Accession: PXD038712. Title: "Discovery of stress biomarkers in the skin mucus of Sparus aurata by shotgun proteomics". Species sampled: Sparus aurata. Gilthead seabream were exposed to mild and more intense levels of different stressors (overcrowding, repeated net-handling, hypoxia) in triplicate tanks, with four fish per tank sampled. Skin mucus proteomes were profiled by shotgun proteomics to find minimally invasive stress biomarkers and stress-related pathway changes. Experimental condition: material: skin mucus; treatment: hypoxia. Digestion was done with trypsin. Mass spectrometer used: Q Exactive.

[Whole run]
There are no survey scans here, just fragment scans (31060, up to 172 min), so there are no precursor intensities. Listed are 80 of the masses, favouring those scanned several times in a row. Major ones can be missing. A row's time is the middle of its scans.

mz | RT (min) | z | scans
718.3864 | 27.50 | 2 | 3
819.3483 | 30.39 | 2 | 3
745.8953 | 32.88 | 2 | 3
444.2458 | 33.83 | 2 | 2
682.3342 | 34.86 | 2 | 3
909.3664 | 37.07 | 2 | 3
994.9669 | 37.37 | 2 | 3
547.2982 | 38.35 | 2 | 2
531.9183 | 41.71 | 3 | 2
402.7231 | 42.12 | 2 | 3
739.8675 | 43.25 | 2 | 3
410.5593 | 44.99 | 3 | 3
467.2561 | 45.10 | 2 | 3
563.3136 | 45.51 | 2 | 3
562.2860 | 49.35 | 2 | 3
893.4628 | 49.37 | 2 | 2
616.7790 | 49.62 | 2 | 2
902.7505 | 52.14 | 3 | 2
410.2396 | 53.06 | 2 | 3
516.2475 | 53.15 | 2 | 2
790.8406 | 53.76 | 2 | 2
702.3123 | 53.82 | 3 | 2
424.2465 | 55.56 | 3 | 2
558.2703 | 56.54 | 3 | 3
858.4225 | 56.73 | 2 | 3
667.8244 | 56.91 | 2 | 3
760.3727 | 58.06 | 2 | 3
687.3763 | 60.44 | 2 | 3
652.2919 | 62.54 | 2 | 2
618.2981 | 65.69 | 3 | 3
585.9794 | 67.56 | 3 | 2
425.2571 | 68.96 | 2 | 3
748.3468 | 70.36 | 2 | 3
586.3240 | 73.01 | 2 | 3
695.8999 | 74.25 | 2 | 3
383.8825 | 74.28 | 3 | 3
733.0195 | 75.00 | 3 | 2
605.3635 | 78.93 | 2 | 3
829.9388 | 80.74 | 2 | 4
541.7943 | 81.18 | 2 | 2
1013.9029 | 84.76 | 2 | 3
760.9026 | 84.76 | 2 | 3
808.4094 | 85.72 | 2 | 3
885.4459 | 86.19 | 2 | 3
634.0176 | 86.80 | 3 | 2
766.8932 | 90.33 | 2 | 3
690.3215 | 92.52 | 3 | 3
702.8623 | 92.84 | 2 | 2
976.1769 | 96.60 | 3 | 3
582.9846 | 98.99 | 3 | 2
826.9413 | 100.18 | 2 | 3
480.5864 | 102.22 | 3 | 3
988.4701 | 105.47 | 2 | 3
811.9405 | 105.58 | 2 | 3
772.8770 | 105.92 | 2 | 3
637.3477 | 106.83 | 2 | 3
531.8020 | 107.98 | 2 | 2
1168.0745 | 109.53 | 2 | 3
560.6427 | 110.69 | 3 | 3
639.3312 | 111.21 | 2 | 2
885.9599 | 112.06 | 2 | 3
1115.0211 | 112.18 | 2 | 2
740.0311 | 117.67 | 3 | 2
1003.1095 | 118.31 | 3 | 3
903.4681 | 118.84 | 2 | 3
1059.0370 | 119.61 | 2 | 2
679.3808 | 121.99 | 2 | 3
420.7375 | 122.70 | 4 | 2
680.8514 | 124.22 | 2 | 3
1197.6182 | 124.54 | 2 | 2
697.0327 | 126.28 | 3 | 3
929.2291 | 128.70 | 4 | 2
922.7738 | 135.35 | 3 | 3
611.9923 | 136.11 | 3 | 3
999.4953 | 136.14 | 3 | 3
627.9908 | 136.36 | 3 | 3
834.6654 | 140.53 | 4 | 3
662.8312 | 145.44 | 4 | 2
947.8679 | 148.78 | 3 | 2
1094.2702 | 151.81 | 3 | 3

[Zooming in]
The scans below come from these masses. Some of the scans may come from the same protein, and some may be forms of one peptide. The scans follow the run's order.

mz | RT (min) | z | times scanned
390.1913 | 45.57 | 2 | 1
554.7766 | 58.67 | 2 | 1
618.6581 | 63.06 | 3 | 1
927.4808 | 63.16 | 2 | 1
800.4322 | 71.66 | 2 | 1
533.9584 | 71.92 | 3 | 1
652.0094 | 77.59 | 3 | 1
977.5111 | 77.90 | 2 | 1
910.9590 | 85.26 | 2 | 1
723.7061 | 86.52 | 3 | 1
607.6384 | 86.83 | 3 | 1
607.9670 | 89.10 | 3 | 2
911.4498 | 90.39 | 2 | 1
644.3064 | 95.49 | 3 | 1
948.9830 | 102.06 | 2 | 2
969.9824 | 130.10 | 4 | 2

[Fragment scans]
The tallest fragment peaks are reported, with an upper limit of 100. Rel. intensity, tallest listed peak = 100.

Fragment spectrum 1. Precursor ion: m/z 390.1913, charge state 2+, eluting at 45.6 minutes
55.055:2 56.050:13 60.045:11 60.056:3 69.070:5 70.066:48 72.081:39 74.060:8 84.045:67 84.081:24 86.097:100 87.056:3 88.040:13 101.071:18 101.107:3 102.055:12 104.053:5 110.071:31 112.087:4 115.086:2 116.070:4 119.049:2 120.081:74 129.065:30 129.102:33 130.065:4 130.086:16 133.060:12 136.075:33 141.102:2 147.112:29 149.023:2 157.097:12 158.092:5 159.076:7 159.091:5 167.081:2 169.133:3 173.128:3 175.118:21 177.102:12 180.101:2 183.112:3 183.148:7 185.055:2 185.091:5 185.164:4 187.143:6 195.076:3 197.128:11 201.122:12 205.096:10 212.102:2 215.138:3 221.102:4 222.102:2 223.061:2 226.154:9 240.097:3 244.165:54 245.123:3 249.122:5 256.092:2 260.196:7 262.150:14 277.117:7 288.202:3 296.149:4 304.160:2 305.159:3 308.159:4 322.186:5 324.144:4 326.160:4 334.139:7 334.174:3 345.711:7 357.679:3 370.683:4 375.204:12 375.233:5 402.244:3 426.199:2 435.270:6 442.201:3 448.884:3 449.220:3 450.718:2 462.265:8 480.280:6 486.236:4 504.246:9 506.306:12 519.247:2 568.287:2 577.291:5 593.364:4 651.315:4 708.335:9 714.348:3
Call: AGFEMPK
Certainty: near certain
Runners-up: none close
Protein: AHNAK nucleoprotein (AHNAK, A0A671VWS5)
Labelled peaks:
70.066  P immonium
84.045  E-18 immonium
84.081  K-17 immonium
101.071  a2
101.107  K immonium
102.055  E immonium
104.053  M immonium
120.081  F immonium
129.065  b2
129.102  y1-18
130.086  y1-17
147.112  y1
226.154  y2-18
244.165  y2
326.160  y5^2+
334.139  internal GFE
375.204  y3
486.236  y4-18
504.246  y4
651.315  y5
708.335  y6
Likely interfering peptide: EQIM[+15.9949]HWHDSLSR, charge 4, m/z 389.43; its peaks: y1 175.118, y2 262.150, y3 375.233, y4 462.265, y5 577.291, y6 714.348

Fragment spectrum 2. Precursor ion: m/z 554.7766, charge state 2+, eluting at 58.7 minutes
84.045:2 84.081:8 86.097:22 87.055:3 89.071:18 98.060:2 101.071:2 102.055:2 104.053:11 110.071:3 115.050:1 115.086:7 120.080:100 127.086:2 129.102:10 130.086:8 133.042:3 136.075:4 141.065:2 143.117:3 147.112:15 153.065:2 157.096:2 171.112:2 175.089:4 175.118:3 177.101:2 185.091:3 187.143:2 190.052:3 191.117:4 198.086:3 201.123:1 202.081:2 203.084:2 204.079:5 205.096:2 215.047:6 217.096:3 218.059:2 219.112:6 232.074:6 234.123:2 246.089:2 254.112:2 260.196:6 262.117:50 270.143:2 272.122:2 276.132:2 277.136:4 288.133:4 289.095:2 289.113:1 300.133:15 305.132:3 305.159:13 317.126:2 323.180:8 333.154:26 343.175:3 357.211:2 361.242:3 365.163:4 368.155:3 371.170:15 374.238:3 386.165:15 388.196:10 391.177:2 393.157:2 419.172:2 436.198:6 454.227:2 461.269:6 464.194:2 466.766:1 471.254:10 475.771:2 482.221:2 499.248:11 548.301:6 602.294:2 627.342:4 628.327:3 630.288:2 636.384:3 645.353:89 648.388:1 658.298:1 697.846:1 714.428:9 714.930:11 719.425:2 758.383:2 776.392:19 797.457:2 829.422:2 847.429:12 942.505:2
Call: GGFAMPSSNIK
Certainty: near certain
Runners-up: none close
Protein: AHNAK nucleoprotein (AHNAK, A0A671VWS5)
Labelled peaks:
84.081  K-17 immonium
86.097  L/I immonium
87.055  a2
104.053  M immonium
115.050  b2
120.080  F immonium
129.102  y1-18
130.086  y1-17
147.112  y1
157.096  internal PS-28
175.089  internal AM-28
177.101  internal GF-28
185.091  internal PS
191.117  internal FA-28
202.081  internal SN
203.084  internal AM
205.096  internal GF
219.112  internal FA
234.123  a3
254.112  internal PSS-18
260.196  y2
262.117  b3
272.122  internal PSS
276.132  internal GFA
289.113  internal SSN
305.159  a4
323.180  y6^2+
333.154  b4
357.211  y3-17
374.238  y3
386.165  internal PSSN
436.198  a5
461.269  y4
464.194  b5
499.248  internal PSSNI
548.301  y5
627.342  y6-18
628.327  y6-17
645.353  y6
758.383  y7-18
776.392  y7
829.422  y8-18
847.429  y8
Likely interfering peptide: AC[+57.0215]GVSRPVIATSVTIK, charge 3, m/z 553.65; its peaks: b2 232.074, b3 289.095, y3 361.242, y6 648.388, y7 719.425

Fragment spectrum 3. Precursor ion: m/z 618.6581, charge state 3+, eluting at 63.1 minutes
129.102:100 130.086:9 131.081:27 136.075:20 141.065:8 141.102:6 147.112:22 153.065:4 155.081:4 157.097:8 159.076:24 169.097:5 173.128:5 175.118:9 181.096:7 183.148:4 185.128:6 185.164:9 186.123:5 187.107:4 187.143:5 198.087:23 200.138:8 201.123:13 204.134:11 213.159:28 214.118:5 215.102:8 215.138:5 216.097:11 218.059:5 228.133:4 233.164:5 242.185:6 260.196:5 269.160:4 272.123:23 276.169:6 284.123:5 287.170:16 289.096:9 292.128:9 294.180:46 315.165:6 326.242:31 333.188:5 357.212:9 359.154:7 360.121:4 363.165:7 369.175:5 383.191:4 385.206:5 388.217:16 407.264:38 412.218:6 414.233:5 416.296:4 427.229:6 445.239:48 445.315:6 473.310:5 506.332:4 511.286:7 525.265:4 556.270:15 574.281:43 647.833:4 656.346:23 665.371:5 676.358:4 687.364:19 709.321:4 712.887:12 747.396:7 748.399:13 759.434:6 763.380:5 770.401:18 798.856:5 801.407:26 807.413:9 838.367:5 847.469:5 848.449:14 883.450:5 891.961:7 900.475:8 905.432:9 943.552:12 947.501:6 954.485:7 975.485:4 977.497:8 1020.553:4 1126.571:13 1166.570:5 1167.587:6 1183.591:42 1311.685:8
Call: ASGVDIKGPEVNIEGPSGK
Certainty: near certain
Runners-up: none close
Protein: AHNAK nucleoprotein (AHNAK, A0A671VWS5)
Labelled peaks:
129.102  y1-18
130.086  y1-17
131.081  a2
141.065  b2-18
147.112  y1
155.081  internal GP
157.097  internal GV
159.076  b2
186.123  y2-18
187.107  y2-17
198.087  b3-18
200.138  internal NI-28
204.134  y2
214.118  y5-18^2+
215.102  internal VD
216.097  b3
228.133  internal NI
242.185  internal IK
272.123  internal GVD
284.123  internal GPE
287.170  a4
315.165  b4
357.212  internal DIK
359.154  internal SGVD
383.191  internal GPEV
385.206  internal GVDI
388.217  y4
412.218  internal KGPE
414.233  internal DIKG
427.229  y5-18
445.239  y5
525.265  b6-18
556.270  y6-18
574.281  y6
647.833  y13-17^2+
656.346  y13^2+
687.364  y7
712.887  y14^2+
770.401  y15^2+
801.407  y8
848.449  y17^2+
883.450  y9-17
891.961  y18^2+
900.475  y9
954.485  b10
1126.571  y11
1166.570  y12-17
1167.587  b12
1183.591  y12
1311.685  y13

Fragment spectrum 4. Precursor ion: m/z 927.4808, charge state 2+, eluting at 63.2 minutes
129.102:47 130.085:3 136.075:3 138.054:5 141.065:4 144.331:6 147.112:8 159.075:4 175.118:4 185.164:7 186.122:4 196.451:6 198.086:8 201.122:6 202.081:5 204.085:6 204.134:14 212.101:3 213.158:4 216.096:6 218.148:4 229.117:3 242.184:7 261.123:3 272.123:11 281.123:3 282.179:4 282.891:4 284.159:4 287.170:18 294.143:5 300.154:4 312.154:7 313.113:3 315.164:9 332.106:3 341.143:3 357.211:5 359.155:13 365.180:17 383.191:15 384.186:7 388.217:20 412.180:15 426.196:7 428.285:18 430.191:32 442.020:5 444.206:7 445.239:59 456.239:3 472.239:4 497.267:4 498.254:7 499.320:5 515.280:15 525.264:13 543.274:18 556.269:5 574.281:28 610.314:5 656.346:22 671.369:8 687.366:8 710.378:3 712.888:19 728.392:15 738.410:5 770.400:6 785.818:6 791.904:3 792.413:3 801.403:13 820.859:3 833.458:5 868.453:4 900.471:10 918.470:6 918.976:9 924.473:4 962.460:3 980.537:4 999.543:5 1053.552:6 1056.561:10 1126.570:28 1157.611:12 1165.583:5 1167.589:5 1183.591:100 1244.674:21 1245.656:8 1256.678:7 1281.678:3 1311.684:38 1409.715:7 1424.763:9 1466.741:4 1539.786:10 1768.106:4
The same neutral mass as scan 3, in a different charge state and at about the same time. The peaks in common include that scan's y8, y9, y11, y12, y13, y13^2+, y14^2+ and y15^2+.
Call: ASGVDIKGPEVNIEGPSGK
Certainty: near certain
Runners-up: none close
Protein: AHNAK nucleoprotein (AHNAK, A0A671VWS5)
Labelled peaks:
129.102  y1-18
130.085  y1-17
141.065  b2-18
147.112  y1
159.075  b2
186.122  y2-18
198.086  b3-18
201.122  internal DI-28
204.134  y2
216.096  b3
229.117  internal DI
242.184  internal IK
272.123  internal GVD
287.170  a4
300.154  internal IEG
315.164  b4
357.211  internal DIK
359.155  internal SGVD
383.191  internal GPEV
388.217  y4
412.180  b5-18
430.191  b5
445.239  y5
515.280  a6
525.264  b6-18
543.274  b6
556.269  y6-18
574.281  y6
656.346  y13^2+
671.369  b7
687.366  y7
710.378  b8-18
712.888  y14^2+
728.392  b8
770.400  y15^2+
801.403  y8
900.471  y9
918.470  p-18^2+
918.976  p-18^2+ M+1
1053.552  b11
1126.570  y11
1165.583  y12-18
1167.589  b12
1183.591  y12
1311.684  y13
1409.715  b14
1424.763  y14
1466.741  b15
1539.786  y15

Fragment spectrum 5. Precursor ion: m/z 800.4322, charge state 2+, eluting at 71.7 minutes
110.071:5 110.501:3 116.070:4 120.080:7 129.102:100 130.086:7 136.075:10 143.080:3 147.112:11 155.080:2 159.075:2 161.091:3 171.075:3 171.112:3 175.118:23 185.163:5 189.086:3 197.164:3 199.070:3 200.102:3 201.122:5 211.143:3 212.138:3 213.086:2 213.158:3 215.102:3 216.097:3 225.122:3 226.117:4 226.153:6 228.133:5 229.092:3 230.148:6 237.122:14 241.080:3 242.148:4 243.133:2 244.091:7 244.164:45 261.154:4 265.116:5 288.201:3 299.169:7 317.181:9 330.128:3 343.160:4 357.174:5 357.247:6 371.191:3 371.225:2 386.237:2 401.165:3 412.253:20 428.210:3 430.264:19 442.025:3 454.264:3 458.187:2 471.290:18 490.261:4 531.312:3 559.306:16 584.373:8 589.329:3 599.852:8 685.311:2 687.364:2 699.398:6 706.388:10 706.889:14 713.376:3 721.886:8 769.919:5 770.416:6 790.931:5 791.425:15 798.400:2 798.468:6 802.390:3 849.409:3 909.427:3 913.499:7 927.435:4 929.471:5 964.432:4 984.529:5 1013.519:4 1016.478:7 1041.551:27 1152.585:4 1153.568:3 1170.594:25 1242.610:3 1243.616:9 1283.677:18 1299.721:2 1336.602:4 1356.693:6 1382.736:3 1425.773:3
Call: STKLEGADVDINLPK
Certainty: near certain
Runners-up: none close
Protein: AHNAK nucleoprotein (AHNAK, A0A671VWS5)
Labelled peaks:
129.102  y1-18
130.086  y1-17
147.112  y1
161.091  a2
171.075  b2-18
189.086  b2
211.143  internal LP
212.138  internal TK-18
215.102  internal DV
225.122  internal LE-18
226.153  y2-18
228.133  internal IN
230.148  internal TK
243.133  internal LE
244.091  internal GAD
244.164  y2
299.169  b3-18
317.181  b3
330.128  internal DVD
343.160  internal DIN
357.247  y3
371.191  internal LEGA
371.225  internal KLE
401.165  internal ADVD
412.253  b4-18
430.264  b4
454.264  y4-17
471.290  y4
531.312  a5
559.306  b5
584.373  y5
687.364  b7
699.398  y6
706.388  y13^2+
706.889  y13^2+ M+1
791.425  p-18^2+
798.468  y7
802.390  b8
913.499  y8
984.529  y9
1016.478  b10
1041.551  y10
1152.585  y11-18
1153.568  y11-17
1170.594  y11
1243.616  b12
1283.677  y12
1356.693  b13

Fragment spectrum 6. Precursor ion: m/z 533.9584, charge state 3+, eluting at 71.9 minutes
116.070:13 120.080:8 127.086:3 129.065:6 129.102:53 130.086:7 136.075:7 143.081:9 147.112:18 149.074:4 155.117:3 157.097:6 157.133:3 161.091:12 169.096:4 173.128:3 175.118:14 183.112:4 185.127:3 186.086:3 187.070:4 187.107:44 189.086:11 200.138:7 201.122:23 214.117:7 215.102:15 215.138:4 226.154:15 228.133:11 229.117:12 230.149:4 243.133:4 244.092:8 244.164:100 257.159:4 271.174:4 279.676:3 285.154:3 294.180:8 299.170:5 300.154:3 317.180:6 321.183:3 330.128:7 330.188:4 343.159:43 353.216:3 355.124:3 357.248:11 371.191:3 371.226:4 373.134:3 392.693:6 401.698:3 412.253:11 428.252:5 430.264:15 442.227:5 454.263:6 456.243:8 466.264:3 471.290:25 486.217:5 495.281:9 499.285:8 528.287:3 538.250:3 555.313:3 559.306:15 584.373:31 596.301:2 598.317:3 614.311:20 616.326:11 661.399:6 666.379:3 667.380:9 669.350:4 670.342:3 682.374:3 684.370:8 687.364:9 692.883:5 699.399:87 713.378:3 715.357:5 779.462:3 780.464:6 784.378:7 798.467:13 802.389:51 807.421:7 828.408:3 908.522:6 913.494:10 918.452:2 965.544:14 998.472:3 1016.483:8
The same neutral mass as scan 5, in a different charge state and at about the same time. Recurring here: that scan's y1, y2, y3, y4, y5, y6, y7 and y8.
Call: STKLEGADVDINLPK
Certainty: near certain
Runners-up: none close
Protein: AHNAK nucleoprotein (AHNAK, A0A671VWS5)
Labelled peaks:
129.065  internal GA
129.102  y1-18
130.086  y1-17
147.112  y1
161.091  a2
187.070  internal EG
187.107  internal DV-28
189.086  b2
200.138  internal IN-28
201.122  internal DI-28
215.102  internal DV
215.138  internal LE-28
226.154  y2-18
228.133  internal IN
229.117  internal DI
230.149  internal TK
243.133  internal LE
244.092  internal GAD
244.164  y2
299.170  b3-18
300.154  b3-17
317.180  b3
330.128  internal DVD
343.159  internal DIN
353.216  internal KLE-18
357.248  y3
371.191  internal LEGA
371.226  internal KLE
373.134  internal EGAD
392.693  b8-18^2+
401.698  b8^2+
412.253  b4-18
430.264  b4
442.227  b9-18^2+
454.263  y4-17
456.243  internal DINL
471.290  y4
559.306  b5
584.373  y5
598.317  b6-18
616.326  b6
669.350  b7-18
670.342  b7-17
682.374  y6-17
687.364  b7
699.399  y6
780.464  y7-18
784.378  b8-18
798.467  y7
802.389  b8
913.494  y8
998.472  b10-18
1016.483  b10

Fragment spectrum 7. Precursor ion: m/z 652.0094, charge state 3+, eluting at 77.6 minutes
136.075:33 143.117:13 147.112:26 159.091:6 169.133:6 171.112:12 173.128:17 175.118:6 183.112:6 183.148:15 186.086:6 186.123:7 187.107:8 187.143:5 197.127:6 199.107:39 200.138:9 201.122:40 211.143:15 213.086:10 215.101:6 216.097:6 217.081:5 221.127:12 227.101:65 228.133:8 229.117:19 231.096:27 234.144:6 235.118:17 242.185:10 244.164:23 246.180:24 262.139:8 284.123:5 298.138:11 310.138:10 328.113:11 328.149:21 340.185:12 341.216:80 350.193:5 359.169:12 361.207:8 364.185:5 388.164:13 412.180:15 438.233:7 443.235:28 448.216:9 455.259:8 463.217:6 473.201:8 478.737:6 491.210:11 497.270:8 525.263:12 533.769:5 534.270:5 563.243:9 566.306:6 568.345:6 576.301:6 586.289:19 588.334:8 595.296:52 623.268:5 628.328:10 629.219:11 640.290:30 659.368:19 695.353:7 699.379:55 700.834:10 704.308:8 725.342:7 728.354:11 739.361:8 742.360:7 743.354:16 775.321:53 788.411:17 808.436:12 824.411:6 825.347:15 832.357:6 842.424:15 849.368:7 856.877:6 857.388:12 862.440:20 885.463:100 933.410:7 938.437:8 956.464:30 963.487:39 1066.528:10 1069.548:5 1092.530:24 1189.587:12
Call: VEGKDVDVNLPEANIDVK
Certainty: near certain
Runners-up: none close
Protein: AHNAK nucleoprotein (AHNAK, A0A671VWS5)
Labelled peaks:
147.112  y1
199.107  b4-17^2+
201.122  a2
229.117  b2
246.180  y2
298.138  internal PEA
340.185  internal LPE
361.207  y3
412.180  internal PEAN
443.235  y8^2+
478.737  b9^2+
525.263  internal PEANI
588.334  y5
628.328  b6
640.290  internal PEANID
659.368  y6
725.342  b7-18
743.354  b7
788.411  y7
824.411  b8-18
842.424  b8
885.463  y8
956.464  b9
1069.548  b10

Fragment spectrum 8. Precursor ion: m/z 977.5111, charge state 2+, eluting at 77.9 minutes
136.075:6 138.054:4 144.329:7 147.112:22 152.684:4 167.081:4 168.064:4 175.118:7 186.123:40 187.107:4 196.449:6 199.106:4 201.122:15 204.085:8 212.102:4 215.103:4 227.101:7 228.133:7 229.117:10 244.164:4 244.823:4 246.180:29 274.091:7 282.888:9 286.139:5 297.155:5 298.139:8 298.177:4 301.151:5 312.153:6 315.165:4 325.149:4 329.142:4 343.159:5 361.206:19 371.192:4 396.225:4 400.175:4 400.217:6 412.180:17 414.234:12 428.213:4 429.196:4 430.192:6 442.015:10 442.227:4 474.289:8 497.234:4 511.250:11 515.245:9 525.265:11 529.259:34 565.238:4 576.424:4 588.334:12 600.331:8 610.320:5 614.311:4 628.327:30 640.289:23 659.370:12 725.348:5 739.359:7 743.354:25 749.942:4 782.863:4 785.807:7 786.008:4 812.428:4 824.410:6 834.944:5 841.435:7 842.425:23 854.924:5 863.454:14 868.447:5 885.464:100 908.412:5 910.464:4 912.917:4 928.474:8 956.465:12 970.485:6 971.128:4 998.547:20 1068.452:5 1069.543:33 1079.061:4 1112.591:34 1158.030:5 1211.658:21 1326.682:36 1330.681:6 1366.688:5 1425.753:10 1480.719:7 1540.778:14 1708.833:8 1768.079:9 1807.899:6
The same neutral mass as scan 7, in a different charge state and at about the same time. The peaks in common include scan 7's b9, b10, y1, y2, y3, y5, y6 and y8.
Call: VEGKDVDVNLPEANIDVK
Certainty: near certain
Runners-up: none close
Protein: AHNAK nucleoprotein (AHNAK, A0A671VWS5)
Labelled peaks:
147.112  y1
186.123  internal GK
187.107  internal DV-28
199.106  internal PE-28
201.122  a2
215.103  internal DV
227.101  internal PE
228.133  internal NL
229.117  b2
246.180  y2
286.139  b3
297.155  internal EGK-18
298.139  internal PEA
301.151  internal GKD
315.165  internal EGK
329.142  internal DVN
343.159  internal NID
361.206  y3
396.225  b4-18
400.217  internal GKDV
412.180  internal PEAN
414.234  b4
428.213  internal VDVN
429.196  internal DVDV
430.192  internal EGKD
442.227  internal DVNL
474.289  y4
511.250  b5-18
525.265  internal PEANI
529.259  b5
588.334  y5
600.331  a6
610.320  b6-18
628.327  b6
640.289  internal PEANID
659.370  y6
725.348  b7-18
743.354  b7
824.410  b8-18
834.944  y15^2+
842.425  b8
854.924  b16^2+
863.454  y16^2+
885.464  y8
928.474  a9
956.465  b9
998.547  y9
1069.543  b10
1112.591  y10
1211.658  y11
1326.682  y12
1366.688  b13
1425.753  y13
1480.719  b14
1540.778  y14
1708.833  b16
1807.899  b17

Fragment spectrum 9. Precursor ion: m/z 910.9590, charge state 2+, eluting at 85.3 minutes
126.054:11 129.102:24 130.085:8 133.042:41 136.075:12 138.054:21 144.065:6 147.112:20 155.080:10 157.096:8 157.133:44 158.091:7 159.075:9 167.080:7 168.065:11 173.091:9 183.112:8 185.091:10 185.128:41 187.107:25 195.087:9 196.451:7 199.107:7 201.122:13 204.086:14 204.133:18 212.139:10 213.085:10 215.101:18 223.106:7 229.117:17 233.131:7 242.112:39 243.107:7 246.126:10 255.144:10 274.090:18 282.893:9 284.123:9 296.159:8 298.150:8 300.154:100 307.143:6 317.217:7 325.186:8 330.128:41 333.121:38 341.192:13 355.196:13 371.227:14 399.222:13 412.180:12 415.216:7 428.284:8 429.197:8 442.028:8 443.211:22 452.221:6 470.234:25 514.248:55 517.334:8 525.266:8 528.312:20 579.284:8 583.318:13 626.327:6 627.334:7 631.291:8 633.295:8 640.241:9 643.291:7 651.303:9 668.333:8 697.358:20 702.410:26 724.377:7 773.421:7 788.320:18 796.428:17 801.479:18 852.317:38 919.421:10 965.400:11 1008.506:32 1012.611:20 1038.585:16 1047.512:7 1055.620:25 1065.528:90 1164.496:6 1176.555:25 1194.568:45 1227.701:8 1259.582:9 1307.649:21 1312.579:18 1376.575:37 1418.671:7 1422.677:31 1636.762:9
Call: AIDVDIEGPDVNIEGHK
Certainty: near certain
Runners-up: none close
Protein: AHNAK nucleoprotein (AHNAK, A0A671VWS5)
Labelled peaks:
129.102  y1-18
130.085  y1-17
147.112  y1
157.133  a2
185.128  b2
284.123  internal EGP
300.154  b3
330.128  internal DVD
341.192  y3
371.227  a4
399.222  b4
443.211  internal IDVD
452.221  y4-18
470.234  y4
514.248  b5
583.318  y5
627.334  b6
697.358  y6
796.428  y7
1008.506  y9
1047.512  y10-18
1065.528  y10
1176.555  y11-18
1194.568  y11
1307.649  y12
1422.677  y13
1636.762  y15
Likely interfering peptide: TAC[+57.0215]LPDAQLPDGM[+15.9949]EC[+57.0215]K, charge 2, m/z 911.39; its peaks: b2 173.091, y2 307.143, b3 333.121, y5 640.241, y7 852.317, y8 965.400, y10 1164.496, y12 1376.575

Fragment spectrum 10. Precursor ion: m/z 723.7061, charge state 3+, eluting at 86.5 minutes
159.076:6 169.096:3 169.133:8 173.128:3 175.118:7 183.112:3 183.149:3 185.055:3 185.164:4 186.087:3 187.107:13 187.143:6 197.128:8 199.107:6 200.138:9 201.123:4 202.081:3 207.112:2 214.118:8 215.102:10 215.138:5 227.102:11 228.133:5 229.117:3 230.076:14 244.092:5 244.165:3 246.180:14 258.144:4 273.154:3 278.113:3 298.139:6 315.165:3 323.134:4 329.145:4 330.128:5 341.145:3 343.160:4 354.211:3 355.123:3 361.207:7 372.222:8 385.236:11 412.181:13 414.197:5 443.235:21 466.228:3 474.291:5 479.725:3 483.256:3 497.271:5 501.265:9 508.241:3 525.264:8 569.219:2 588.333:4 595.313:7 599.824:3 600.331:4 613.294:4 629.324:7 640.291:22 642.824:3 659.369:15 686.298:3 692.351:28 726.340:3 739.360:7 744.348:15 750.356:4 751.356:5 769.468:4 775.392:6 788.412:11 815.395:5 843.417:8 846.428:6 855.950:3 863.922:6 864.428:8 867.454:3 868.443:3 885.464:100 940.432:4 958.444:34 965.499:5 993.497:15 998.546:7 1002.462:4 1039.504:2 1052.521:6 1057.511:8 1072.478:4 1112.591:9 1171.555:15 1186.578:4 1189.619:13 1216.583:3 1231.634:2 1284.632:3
Call: GSKVEGADVDVNLPEANIDVK
Certainty: near certain
Runners-up: none close
Protein: AHNAK nucleoprotein (AHNAK, A0A671VWS5)
Labelled peaks:
186.087  internal AN
187.107  internal DV-28
199.107  internal PE-28
200.138  internal NL-28
201.123  internal VE-28
214.118  internal VN
215.102  internal DV
227.102  internal PE
228.133  internal NL
229.117  internal VE
244.092  internal GAD
246.180  y2
273.154  b3
298.139  internal PEA
315.165  b7^2+
329.145  internal DVN
330.128  internal DVD
343.160  internal NID
354.211  b4-18
361.207  y3
372.222  b4
412.181  internal PEAN
414.197  internal ANID
443.235  y8^2+
474.291  y4
479.725  b10^2+
483.256  b5-18
501.265  b5
525.264  internal PEANI
588.333  y5
629.324  b7
640.291  internal PEANID
642.824  b13^2+
659.369  y6
726.340  b8-18
744.348  b8
788.412  y7
843.417  b9
867.454  y8-18
868.443  y8-17
885.464  y8
940.432  b10-18
958.444  b10
998.546  y9
1039.504  b11-18
1057.511  b11
1112.591  y10
1171.555  b12
1284.632  b13

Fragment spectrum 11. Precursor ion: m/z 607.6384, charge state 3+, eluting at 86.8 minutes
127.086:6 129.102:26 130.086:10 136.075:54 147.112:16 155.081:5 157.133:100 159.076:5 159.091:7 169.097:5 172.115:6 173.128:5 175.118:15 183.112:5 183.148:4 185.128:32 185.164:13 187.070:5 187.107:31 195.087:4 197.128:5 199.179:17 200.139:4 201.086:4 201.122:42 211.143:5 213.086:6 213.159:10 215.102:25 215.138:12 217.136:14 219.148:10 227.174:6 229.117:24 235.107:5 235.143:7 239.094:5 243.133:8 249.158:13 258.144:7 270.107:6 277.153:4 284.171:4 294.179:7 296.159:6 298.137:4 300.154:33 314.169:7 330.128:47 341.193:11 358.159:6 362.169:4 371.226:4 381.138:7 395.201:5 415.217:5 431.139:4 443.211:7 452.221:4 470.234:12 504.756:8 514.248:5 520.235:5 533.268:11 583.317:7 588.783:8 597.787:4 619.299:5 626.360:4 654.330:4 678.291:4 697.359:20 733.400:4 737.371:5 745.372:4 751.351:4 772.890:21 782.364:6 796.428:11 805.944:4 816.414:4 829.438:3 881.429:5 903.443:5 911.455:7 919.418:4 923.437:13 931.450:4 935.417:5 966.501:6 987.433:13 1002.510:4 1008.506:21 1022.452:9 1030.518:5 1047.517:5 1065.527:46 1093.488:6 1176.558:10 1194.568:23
Same neutral mass as scan 9, in a different charge state, but 2 min later. Shared peaks include that scan's y3, y4, y5, y6, y7, y9, y10 and y11.
Call: AIDVDIEGPDVNIEGHK
Certainty: near certain
Runners-up: none close
Protein: AHNAK nucleoprotein (AHNAK, A0A671VWS5)
Labelled peaks:
129.102  y1-18
130.086  y1-17
147.112  y1
157.133  a2
185.128  b2
270.107  internal GPD
284.171  y2
300.154  b3
330.128  internal DVD
341.193  y3
358.159  internal DIE
443.211  internal IDVD
452.221  y4-18
470.234  y4
504.756  y9^2+
514.248  b5
533.268  y10^2+
583.317  y5
588.783  y11-18^2+
597.787  y11^2+
654.330  y12^2+
697.359  y6
796.428  y7
911.455  y8
1008.506  y9
1047.517  y10-18
1065.527  y10
1176.558  y11-18
1194.568  y11

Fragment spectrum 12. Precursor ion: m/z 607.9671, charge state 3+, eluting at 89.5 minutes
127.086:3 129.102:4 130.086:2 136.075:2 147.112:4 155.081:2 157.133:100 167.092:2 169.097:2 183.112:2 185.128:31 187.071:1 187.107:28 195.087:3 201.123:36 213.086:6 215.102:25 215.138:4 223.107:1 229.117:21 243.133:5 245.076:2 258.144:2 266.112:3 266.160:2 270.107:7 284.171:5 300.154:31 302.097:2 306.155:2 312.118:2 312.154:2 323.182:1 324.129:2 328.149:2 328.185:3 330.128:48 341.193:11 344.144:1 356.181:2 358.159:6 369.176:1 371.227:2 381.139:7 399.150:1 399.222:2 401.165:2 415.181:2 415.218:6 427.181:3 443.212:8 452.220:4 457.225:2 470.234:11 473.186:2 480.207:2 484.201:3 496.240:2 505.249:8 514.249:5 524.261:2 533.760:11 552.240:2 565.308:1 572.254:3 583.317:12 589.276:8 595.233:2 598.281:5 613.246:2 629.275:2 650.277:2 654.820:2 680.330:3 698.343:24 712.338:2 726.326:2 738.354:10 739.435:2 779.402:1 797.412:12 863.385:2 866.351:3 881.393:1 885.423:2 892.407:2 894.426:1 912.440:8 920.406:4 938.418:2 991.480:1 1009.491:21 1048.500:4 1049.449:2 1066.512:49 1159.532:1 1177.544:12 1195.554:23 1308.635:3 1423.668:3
Call: AIDVDIEGPDVDIEGHK
Certainty: near certain
Runners-up: none close
Protein: AHNAK nucleoprotein (AHNAK, A0A671VWS5)
Labelled peaks:
127.086  internal GP-28
129.102  y1-18
130.086  y1-17
147.112  y1
155.081  internal GP
157.133  a2
167.092  internal GH-28
185.128  b2
187.071  internal EG
187.107  internal DV-28
195.087  internal GH
201.123  internal ID-28
213.086  internal PD
215.102  internal DV
215.138  internal IE-28
229.117  internal ID
243.133  internal IE
266.160  y2-18
270.107  internal GPD
284.171  y2
300.154  b3
312.154  internal PDV
323.182  y3-18
324.129  internal EGH
328.185  internal IDV
330.128  internal DVD
341.193  y3
358.159  internal DIE
369.176  internal GPDV
371.227  a4
399.150  internal EGPD
399.222  b4
415.181  internal DIEG
427.181  internal PDVD
443.212  internal IDVD
452.220  y4-18
457.225  internal VDIE
470.234  y4
496.240  b5-18
505.249  y9^2+
514.249  b5
533.760  y10^2+
565.308  y5-18
583.317  y5
589.276  y11-18^2+
598.281  y11^2+
654.820  y12^2+
680.330  y6-18
698.343  y6
712.338  y13^2+
779.402  y7-18
797.412  y7
894.426  y8-18
912.440  y8
991.480  y9-18
1009.491  y9
1048.500  y10-18
1066.512  y10
1177.544  y11-18
1195.554  y11
1308.635  y12
1423.668  y13

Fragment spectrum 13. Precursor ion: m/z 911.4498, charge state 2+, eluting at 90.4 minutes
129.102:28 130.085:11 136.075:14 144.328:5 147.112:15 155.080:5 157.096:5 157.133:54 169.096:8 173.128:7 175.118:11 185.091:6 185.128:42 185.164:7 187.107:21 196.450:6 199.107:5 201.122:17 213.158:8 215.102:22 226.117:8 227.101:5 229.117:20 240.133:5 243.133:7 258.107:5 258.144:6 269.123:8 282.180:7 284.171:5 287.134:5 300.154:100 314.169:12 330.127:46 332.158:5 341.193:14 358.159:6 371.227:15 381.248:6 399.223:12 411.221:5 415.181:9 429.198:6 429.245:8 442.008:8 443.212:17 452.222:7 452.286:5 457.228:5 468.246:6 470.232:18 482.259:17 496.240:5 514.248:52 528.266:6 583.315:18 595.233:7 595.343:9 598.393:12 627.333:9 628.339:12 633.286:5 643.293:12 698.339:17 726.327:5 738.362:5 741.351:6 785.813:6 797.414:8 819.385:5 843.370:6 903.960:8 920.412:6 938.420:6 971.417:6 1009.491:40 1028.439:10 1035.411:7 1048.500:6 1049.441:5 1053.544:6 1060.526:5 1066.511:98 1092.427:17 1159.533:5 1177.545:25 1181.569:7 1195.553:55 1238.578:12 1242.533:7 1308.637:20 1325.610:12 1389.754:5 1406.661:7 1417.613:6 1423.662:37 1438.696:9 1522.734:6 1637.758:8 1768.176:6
The same neutral mass as scan 12, in a different charge state. The peaks in common include that scan's y5, y6, y7, y9, y10, y11, y12 and y13.
Call: AIDVDIEGPDVDIEGHK
Certainty: near certain
Runners-up: none close
Protein: AHNAK nucleoprotein (AHNAK, A0A671VWS5)
Labelled peaks:
129.102  y1-18
130.085  y1-17
147.112  y1
155.080  internal GP
157.133  a2
185.128  b2
187.107  internal DV-28
201.122  internal ID-28
215.102  internal DV
229.117  internal ID
243.133  internal IE
284.171  y2
300.154  b3
330.127  internal DVD
341.193  y3
358.159  internal DIE
371.227  a4
399.223  b4
415.181  internal DIEG
443.212  internal IDVD
452.222  y4-18
457.228  internal VDIE
470.232  y4
496.240  b5-18
514.248  b5
583.315  y5
627.333  b6
698.339  y6
738.362  b7-18
797.414  y7
819.385  y15^2+
1009.491  y9
1048.500  y10-18
1066.511  y10
1177.545  y11-18
1195.553  y11
1308.637  y12
1423.662  y13
1522.734  y14
1637.758  y15

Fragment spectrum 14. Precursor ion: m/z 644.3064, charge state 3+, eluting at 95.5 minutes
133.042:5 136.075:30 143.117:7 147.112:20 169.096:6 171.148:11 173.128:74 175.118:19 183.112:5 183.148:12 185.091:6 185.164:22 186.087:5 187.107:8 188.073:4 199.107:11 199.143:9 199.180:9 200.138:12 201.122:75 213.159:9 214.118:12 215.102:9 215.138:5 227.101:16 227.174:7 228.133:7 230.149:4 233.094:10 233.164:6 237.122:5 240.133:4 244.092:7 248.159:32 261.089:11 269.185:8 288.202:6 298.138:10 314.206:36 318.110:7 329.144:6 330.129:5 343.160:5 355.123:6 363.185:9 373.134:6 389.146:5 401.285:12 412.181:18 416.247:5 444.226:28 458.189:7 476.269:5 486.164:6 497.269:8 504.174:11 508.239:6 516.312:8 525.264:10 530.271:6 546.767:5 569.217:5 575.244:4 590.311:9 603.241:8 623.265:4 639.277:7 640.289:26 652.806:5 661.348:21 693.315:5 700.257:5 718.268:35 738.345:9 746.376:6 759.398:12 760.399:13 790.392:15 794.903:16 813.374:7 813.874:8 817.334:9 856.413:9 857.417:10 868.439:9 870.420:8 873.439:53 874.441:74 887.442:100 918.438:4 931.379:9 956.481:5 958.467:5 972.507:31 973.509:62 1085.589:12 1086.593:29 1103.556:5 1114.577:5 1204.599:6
Call: MEGADVDVNLPEANIDTK
Certainty: near certain
Runners-up: none close
Protein: AHNAK nucleoprotein (AHNAK, A0A671VWS5)
Labelled peaks:
147.112  y1
230.149  y2-18
233.094  a2
244.092  internal GAD
248.159  y2
261.089  b2
298.138  internal PEA
318.110  b3
329.144  internal DVN
330.129  internal DVD
343.160  internal NID
363.185  y3
373.134  internal EGAD
389.146  b4
412.181  internal PEAN
444.226  y8^2+
476.269  y4
486.164  b5-18
504.174  b5
525.264  internal PEANI
575.244  a6
590.311  y5
603.241  b6
640.289  internal PEANID
661.348  y6
700.257  b7-18
718.268  b7
790.392  y7
817.334  b8
870.420  y8-17
887.442  y8
931.379  b9
1114.577  y10

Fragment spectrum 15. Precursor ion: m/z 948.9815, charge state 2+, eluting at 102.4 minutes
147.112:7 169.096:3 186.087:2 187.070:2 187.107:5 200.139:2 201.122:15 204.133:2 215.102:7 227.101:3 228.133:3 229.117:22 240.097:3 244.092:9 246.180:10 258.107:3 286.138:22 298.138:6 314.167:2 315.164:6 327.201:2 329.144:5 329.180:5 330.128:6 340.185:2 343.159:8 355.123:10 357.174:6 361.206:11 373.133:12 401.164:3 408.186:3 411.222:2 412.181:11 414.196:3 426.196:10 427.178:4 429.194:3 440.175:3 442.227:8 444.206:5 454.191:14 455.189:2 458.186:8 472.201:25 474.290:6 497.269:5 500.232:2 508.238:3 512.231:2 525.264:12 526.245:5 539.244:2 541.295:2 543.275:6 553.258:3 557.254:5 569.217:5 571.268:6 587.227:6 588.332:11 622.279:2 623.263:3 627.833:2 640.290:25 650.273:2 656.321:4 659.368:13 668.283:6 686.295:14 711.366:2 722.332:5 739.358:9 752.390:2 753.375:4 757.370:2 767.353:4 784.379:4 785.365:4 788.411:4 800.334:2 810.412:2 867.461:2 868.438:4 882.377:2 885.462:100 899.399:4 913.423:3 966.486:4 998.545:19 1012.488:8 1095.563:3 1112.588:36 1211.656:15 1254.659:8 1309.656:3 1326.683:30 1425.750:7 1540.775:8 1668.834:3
Compared with scan 10, this peptide measures about 272.15 Da lighter. Shared peaks include that scan's y3, y4, y5, y6, y7, y8, y9 and y10. Shifted by that mass: scan 10's b5 to 229.117 (b2 here), b7 to 357.174 (b4 here), b8 to 472.201 (b5 here), b9 to 571.268 (b6 here), b10 to 686.295 (b7 here).
Call: VEGADVDVNLPEANIDVK
Certainty: near certain
Runners-up: none close
Protein: AHNAK nucleoprotein (AHNAK, A0A671VWS5)
Labelled peaks:
147.112  y1
186.087  internal AN
187.070  internal EG
187.107  internal DV-28
200.139  internal NL-28
201.122  a2
215.102  internal DV
227.101  internal PE
228.133  internal NL
229.117  b2
240.097  internal EGA-18
244.092  internal GAD
246.180  y2
258.107  internal EGA
286.138  b3
298.138  internal PEA
314.167  internal VDV
327.201  internal VNL
329.144  internal DVN
329.180  a4
330.128  internal DVD
340.185  internal LPE
343.159  internal NID
357.174  b4
361.206  y3
373.133  internal EGAD
401.164  internal ADVD
411.222  internal LPEA
412.181  internal PEAN
414.196  internal ANID
429.194  internal DVDV
442.227  internal DVNL
444.206  a5
454.191  b5-18
472.201  b5
474.290  y4
525.264  internal PEANI
543.275  a6
553.258  b6-18
571.268  b6
588.332  y5
640.290  internal PEANID
659.368  y6
668.283  b7-18
686.295  b7
757.370  a8
767.353  b8-18
785.365  b8
788.411  y7
868.438  y8-17
882.377  b9-17
885.462  y8
899.399  b9
998.545  y9
1012.488  b10
1095.563  y10-17
1112.588  y10
1211.656  y11
1309.656  y12-17
1326.683  y12
1425.750  y13
1540.775  y14
1668.834  y16

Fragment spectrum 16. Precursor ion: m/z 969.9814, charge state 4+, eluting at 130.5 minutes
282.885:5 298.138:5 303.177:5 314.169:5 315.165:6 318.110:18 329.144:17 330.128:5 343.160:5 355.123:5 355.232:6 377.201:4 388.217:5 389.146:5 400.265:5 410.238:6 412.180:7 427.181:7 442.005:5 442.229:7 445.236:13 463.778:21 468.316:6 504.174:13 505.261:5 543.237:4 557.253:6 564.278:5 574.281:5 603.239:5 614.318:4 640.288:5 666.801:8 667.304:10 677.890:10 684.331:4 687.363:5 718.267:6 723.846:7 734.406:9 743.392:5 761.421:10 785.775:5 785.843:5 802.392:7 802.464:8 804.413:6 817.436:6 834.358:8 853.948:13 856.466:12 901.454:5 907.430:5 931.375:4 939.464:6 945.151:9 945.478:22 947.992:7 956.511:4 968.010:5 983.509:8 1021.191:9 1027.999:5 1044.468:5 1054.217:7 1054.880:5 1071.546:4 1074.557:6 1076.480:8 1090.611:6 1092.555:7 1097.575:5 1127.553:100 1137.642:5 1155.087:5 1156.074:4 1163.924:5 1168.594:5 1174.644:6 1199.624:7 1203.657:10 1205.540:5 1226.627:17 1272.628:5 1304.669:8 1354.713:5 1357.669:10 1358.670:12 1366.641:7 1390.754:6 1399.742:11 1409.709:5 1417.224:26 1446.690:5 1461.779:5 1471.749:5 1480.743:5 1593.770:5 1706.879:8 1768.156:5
Relative to scan 14, this peptide measures about 1946.00 Da heavier. Recurring here: that scan's b3, b4, b5, b6, b7 and b9. Moved by the same mass, divided by the ion's charge: that scan's y8^2+ to 1417.224 (y27^2+ here).
Call: MEGADVDVNLPEANIDTKAPDVDIKVPEVDIEGPSGK
Certainty: near certain
Runners-up: none close
Protein: AHNAK nucleoprotein (AHNAK, A0A671VWS5)
Labelled peaks:
298.138  internal PEA
314.169  internal VDV
318.110  b3
329.144  internal DVN
330.128  internal DVD
343.160  internal NID
388.217  y4
389.146  b4
412.180  internal PEAN
427.181  internal PDVD
442.229  y9-18^2+
445.236  y5
504.174  b5
557.253  y6-17
564.278  y11^2+
574.281  y6
603.239  b6
640.288  internal PEANID
687.363  y7
718.267  b7
734.406  y14^2+
802.392  y8
901.454  y9
931.375  b9
945.151  y27^3+
945.478  y27^3+ M+1
1044.468  b10
1097.575  y21^2+
1127.553  y11
1155.087  y22^2+
1205.540  b23^2+
1226.627  y12
1354.713  y13
1417.224  y27^2+

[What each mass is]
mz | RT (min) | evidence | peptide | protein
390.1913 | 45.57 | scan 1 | AGFEMPK | AHNAK
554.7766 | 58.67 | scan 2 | GGFAMPSSNIK | AHNAK
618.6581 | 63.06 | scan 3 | ASGVDIKGPEVNIEGPSGK | AHNAK
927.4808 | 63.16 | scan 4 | ASGVDIKGPEVNIEGPSGK | AHNAK
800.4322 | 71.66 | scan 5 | STKLEGADVDINLPK | AHNAK
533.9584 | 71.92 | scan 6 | STKLEGADVDINLPK | AHNAK
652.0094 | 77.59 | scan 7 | VEGKDVDVNLPEANIDVK | AHNAK
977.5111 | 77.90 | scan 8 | VEGKDVDVNLPEANIDVK | AHNAK
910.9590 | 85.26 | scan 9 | AIDVDIEGPDVNIEGHK | AHNAK
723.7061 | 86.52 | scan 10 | GSKVEGADVDVNLPEANIDVK | AHNAK
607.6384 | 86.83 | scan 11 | AIDVDIEGPDVNIEGHK | AHNAK
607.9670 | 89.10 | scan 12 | AIDVDIEGPDVDIEGHK | AHNAK
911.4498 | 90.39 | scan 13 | AIDVDIEGPDVDIEGHK | AHNAK
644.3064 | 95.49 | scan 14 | MEGADVDVNLPEANIDTK | AHNAK
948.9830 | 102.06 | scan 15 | VEGADVDVNLPEANIDVK | AHNAK
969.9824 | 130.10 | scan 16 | MEGADVDVNLPEANIDTKAPDVDIKVPEVDIEGPSGK | AHNAK

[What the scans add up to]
- Scans 1, 2, 3, 4, 5, 6, 7, 8, 9, 10, 11, 12, 13, 14, 15 and 16: 11 peptides of AHNAK nucleoprotein (AHNAK, A0A671VWS5). These scans cover residues 866-891, 961-977, 997-1014, 1116-1133, 1263-1269, 1398-1418, 1484-1500, 1538-1556 and 1877-1913 of its 6582 residues.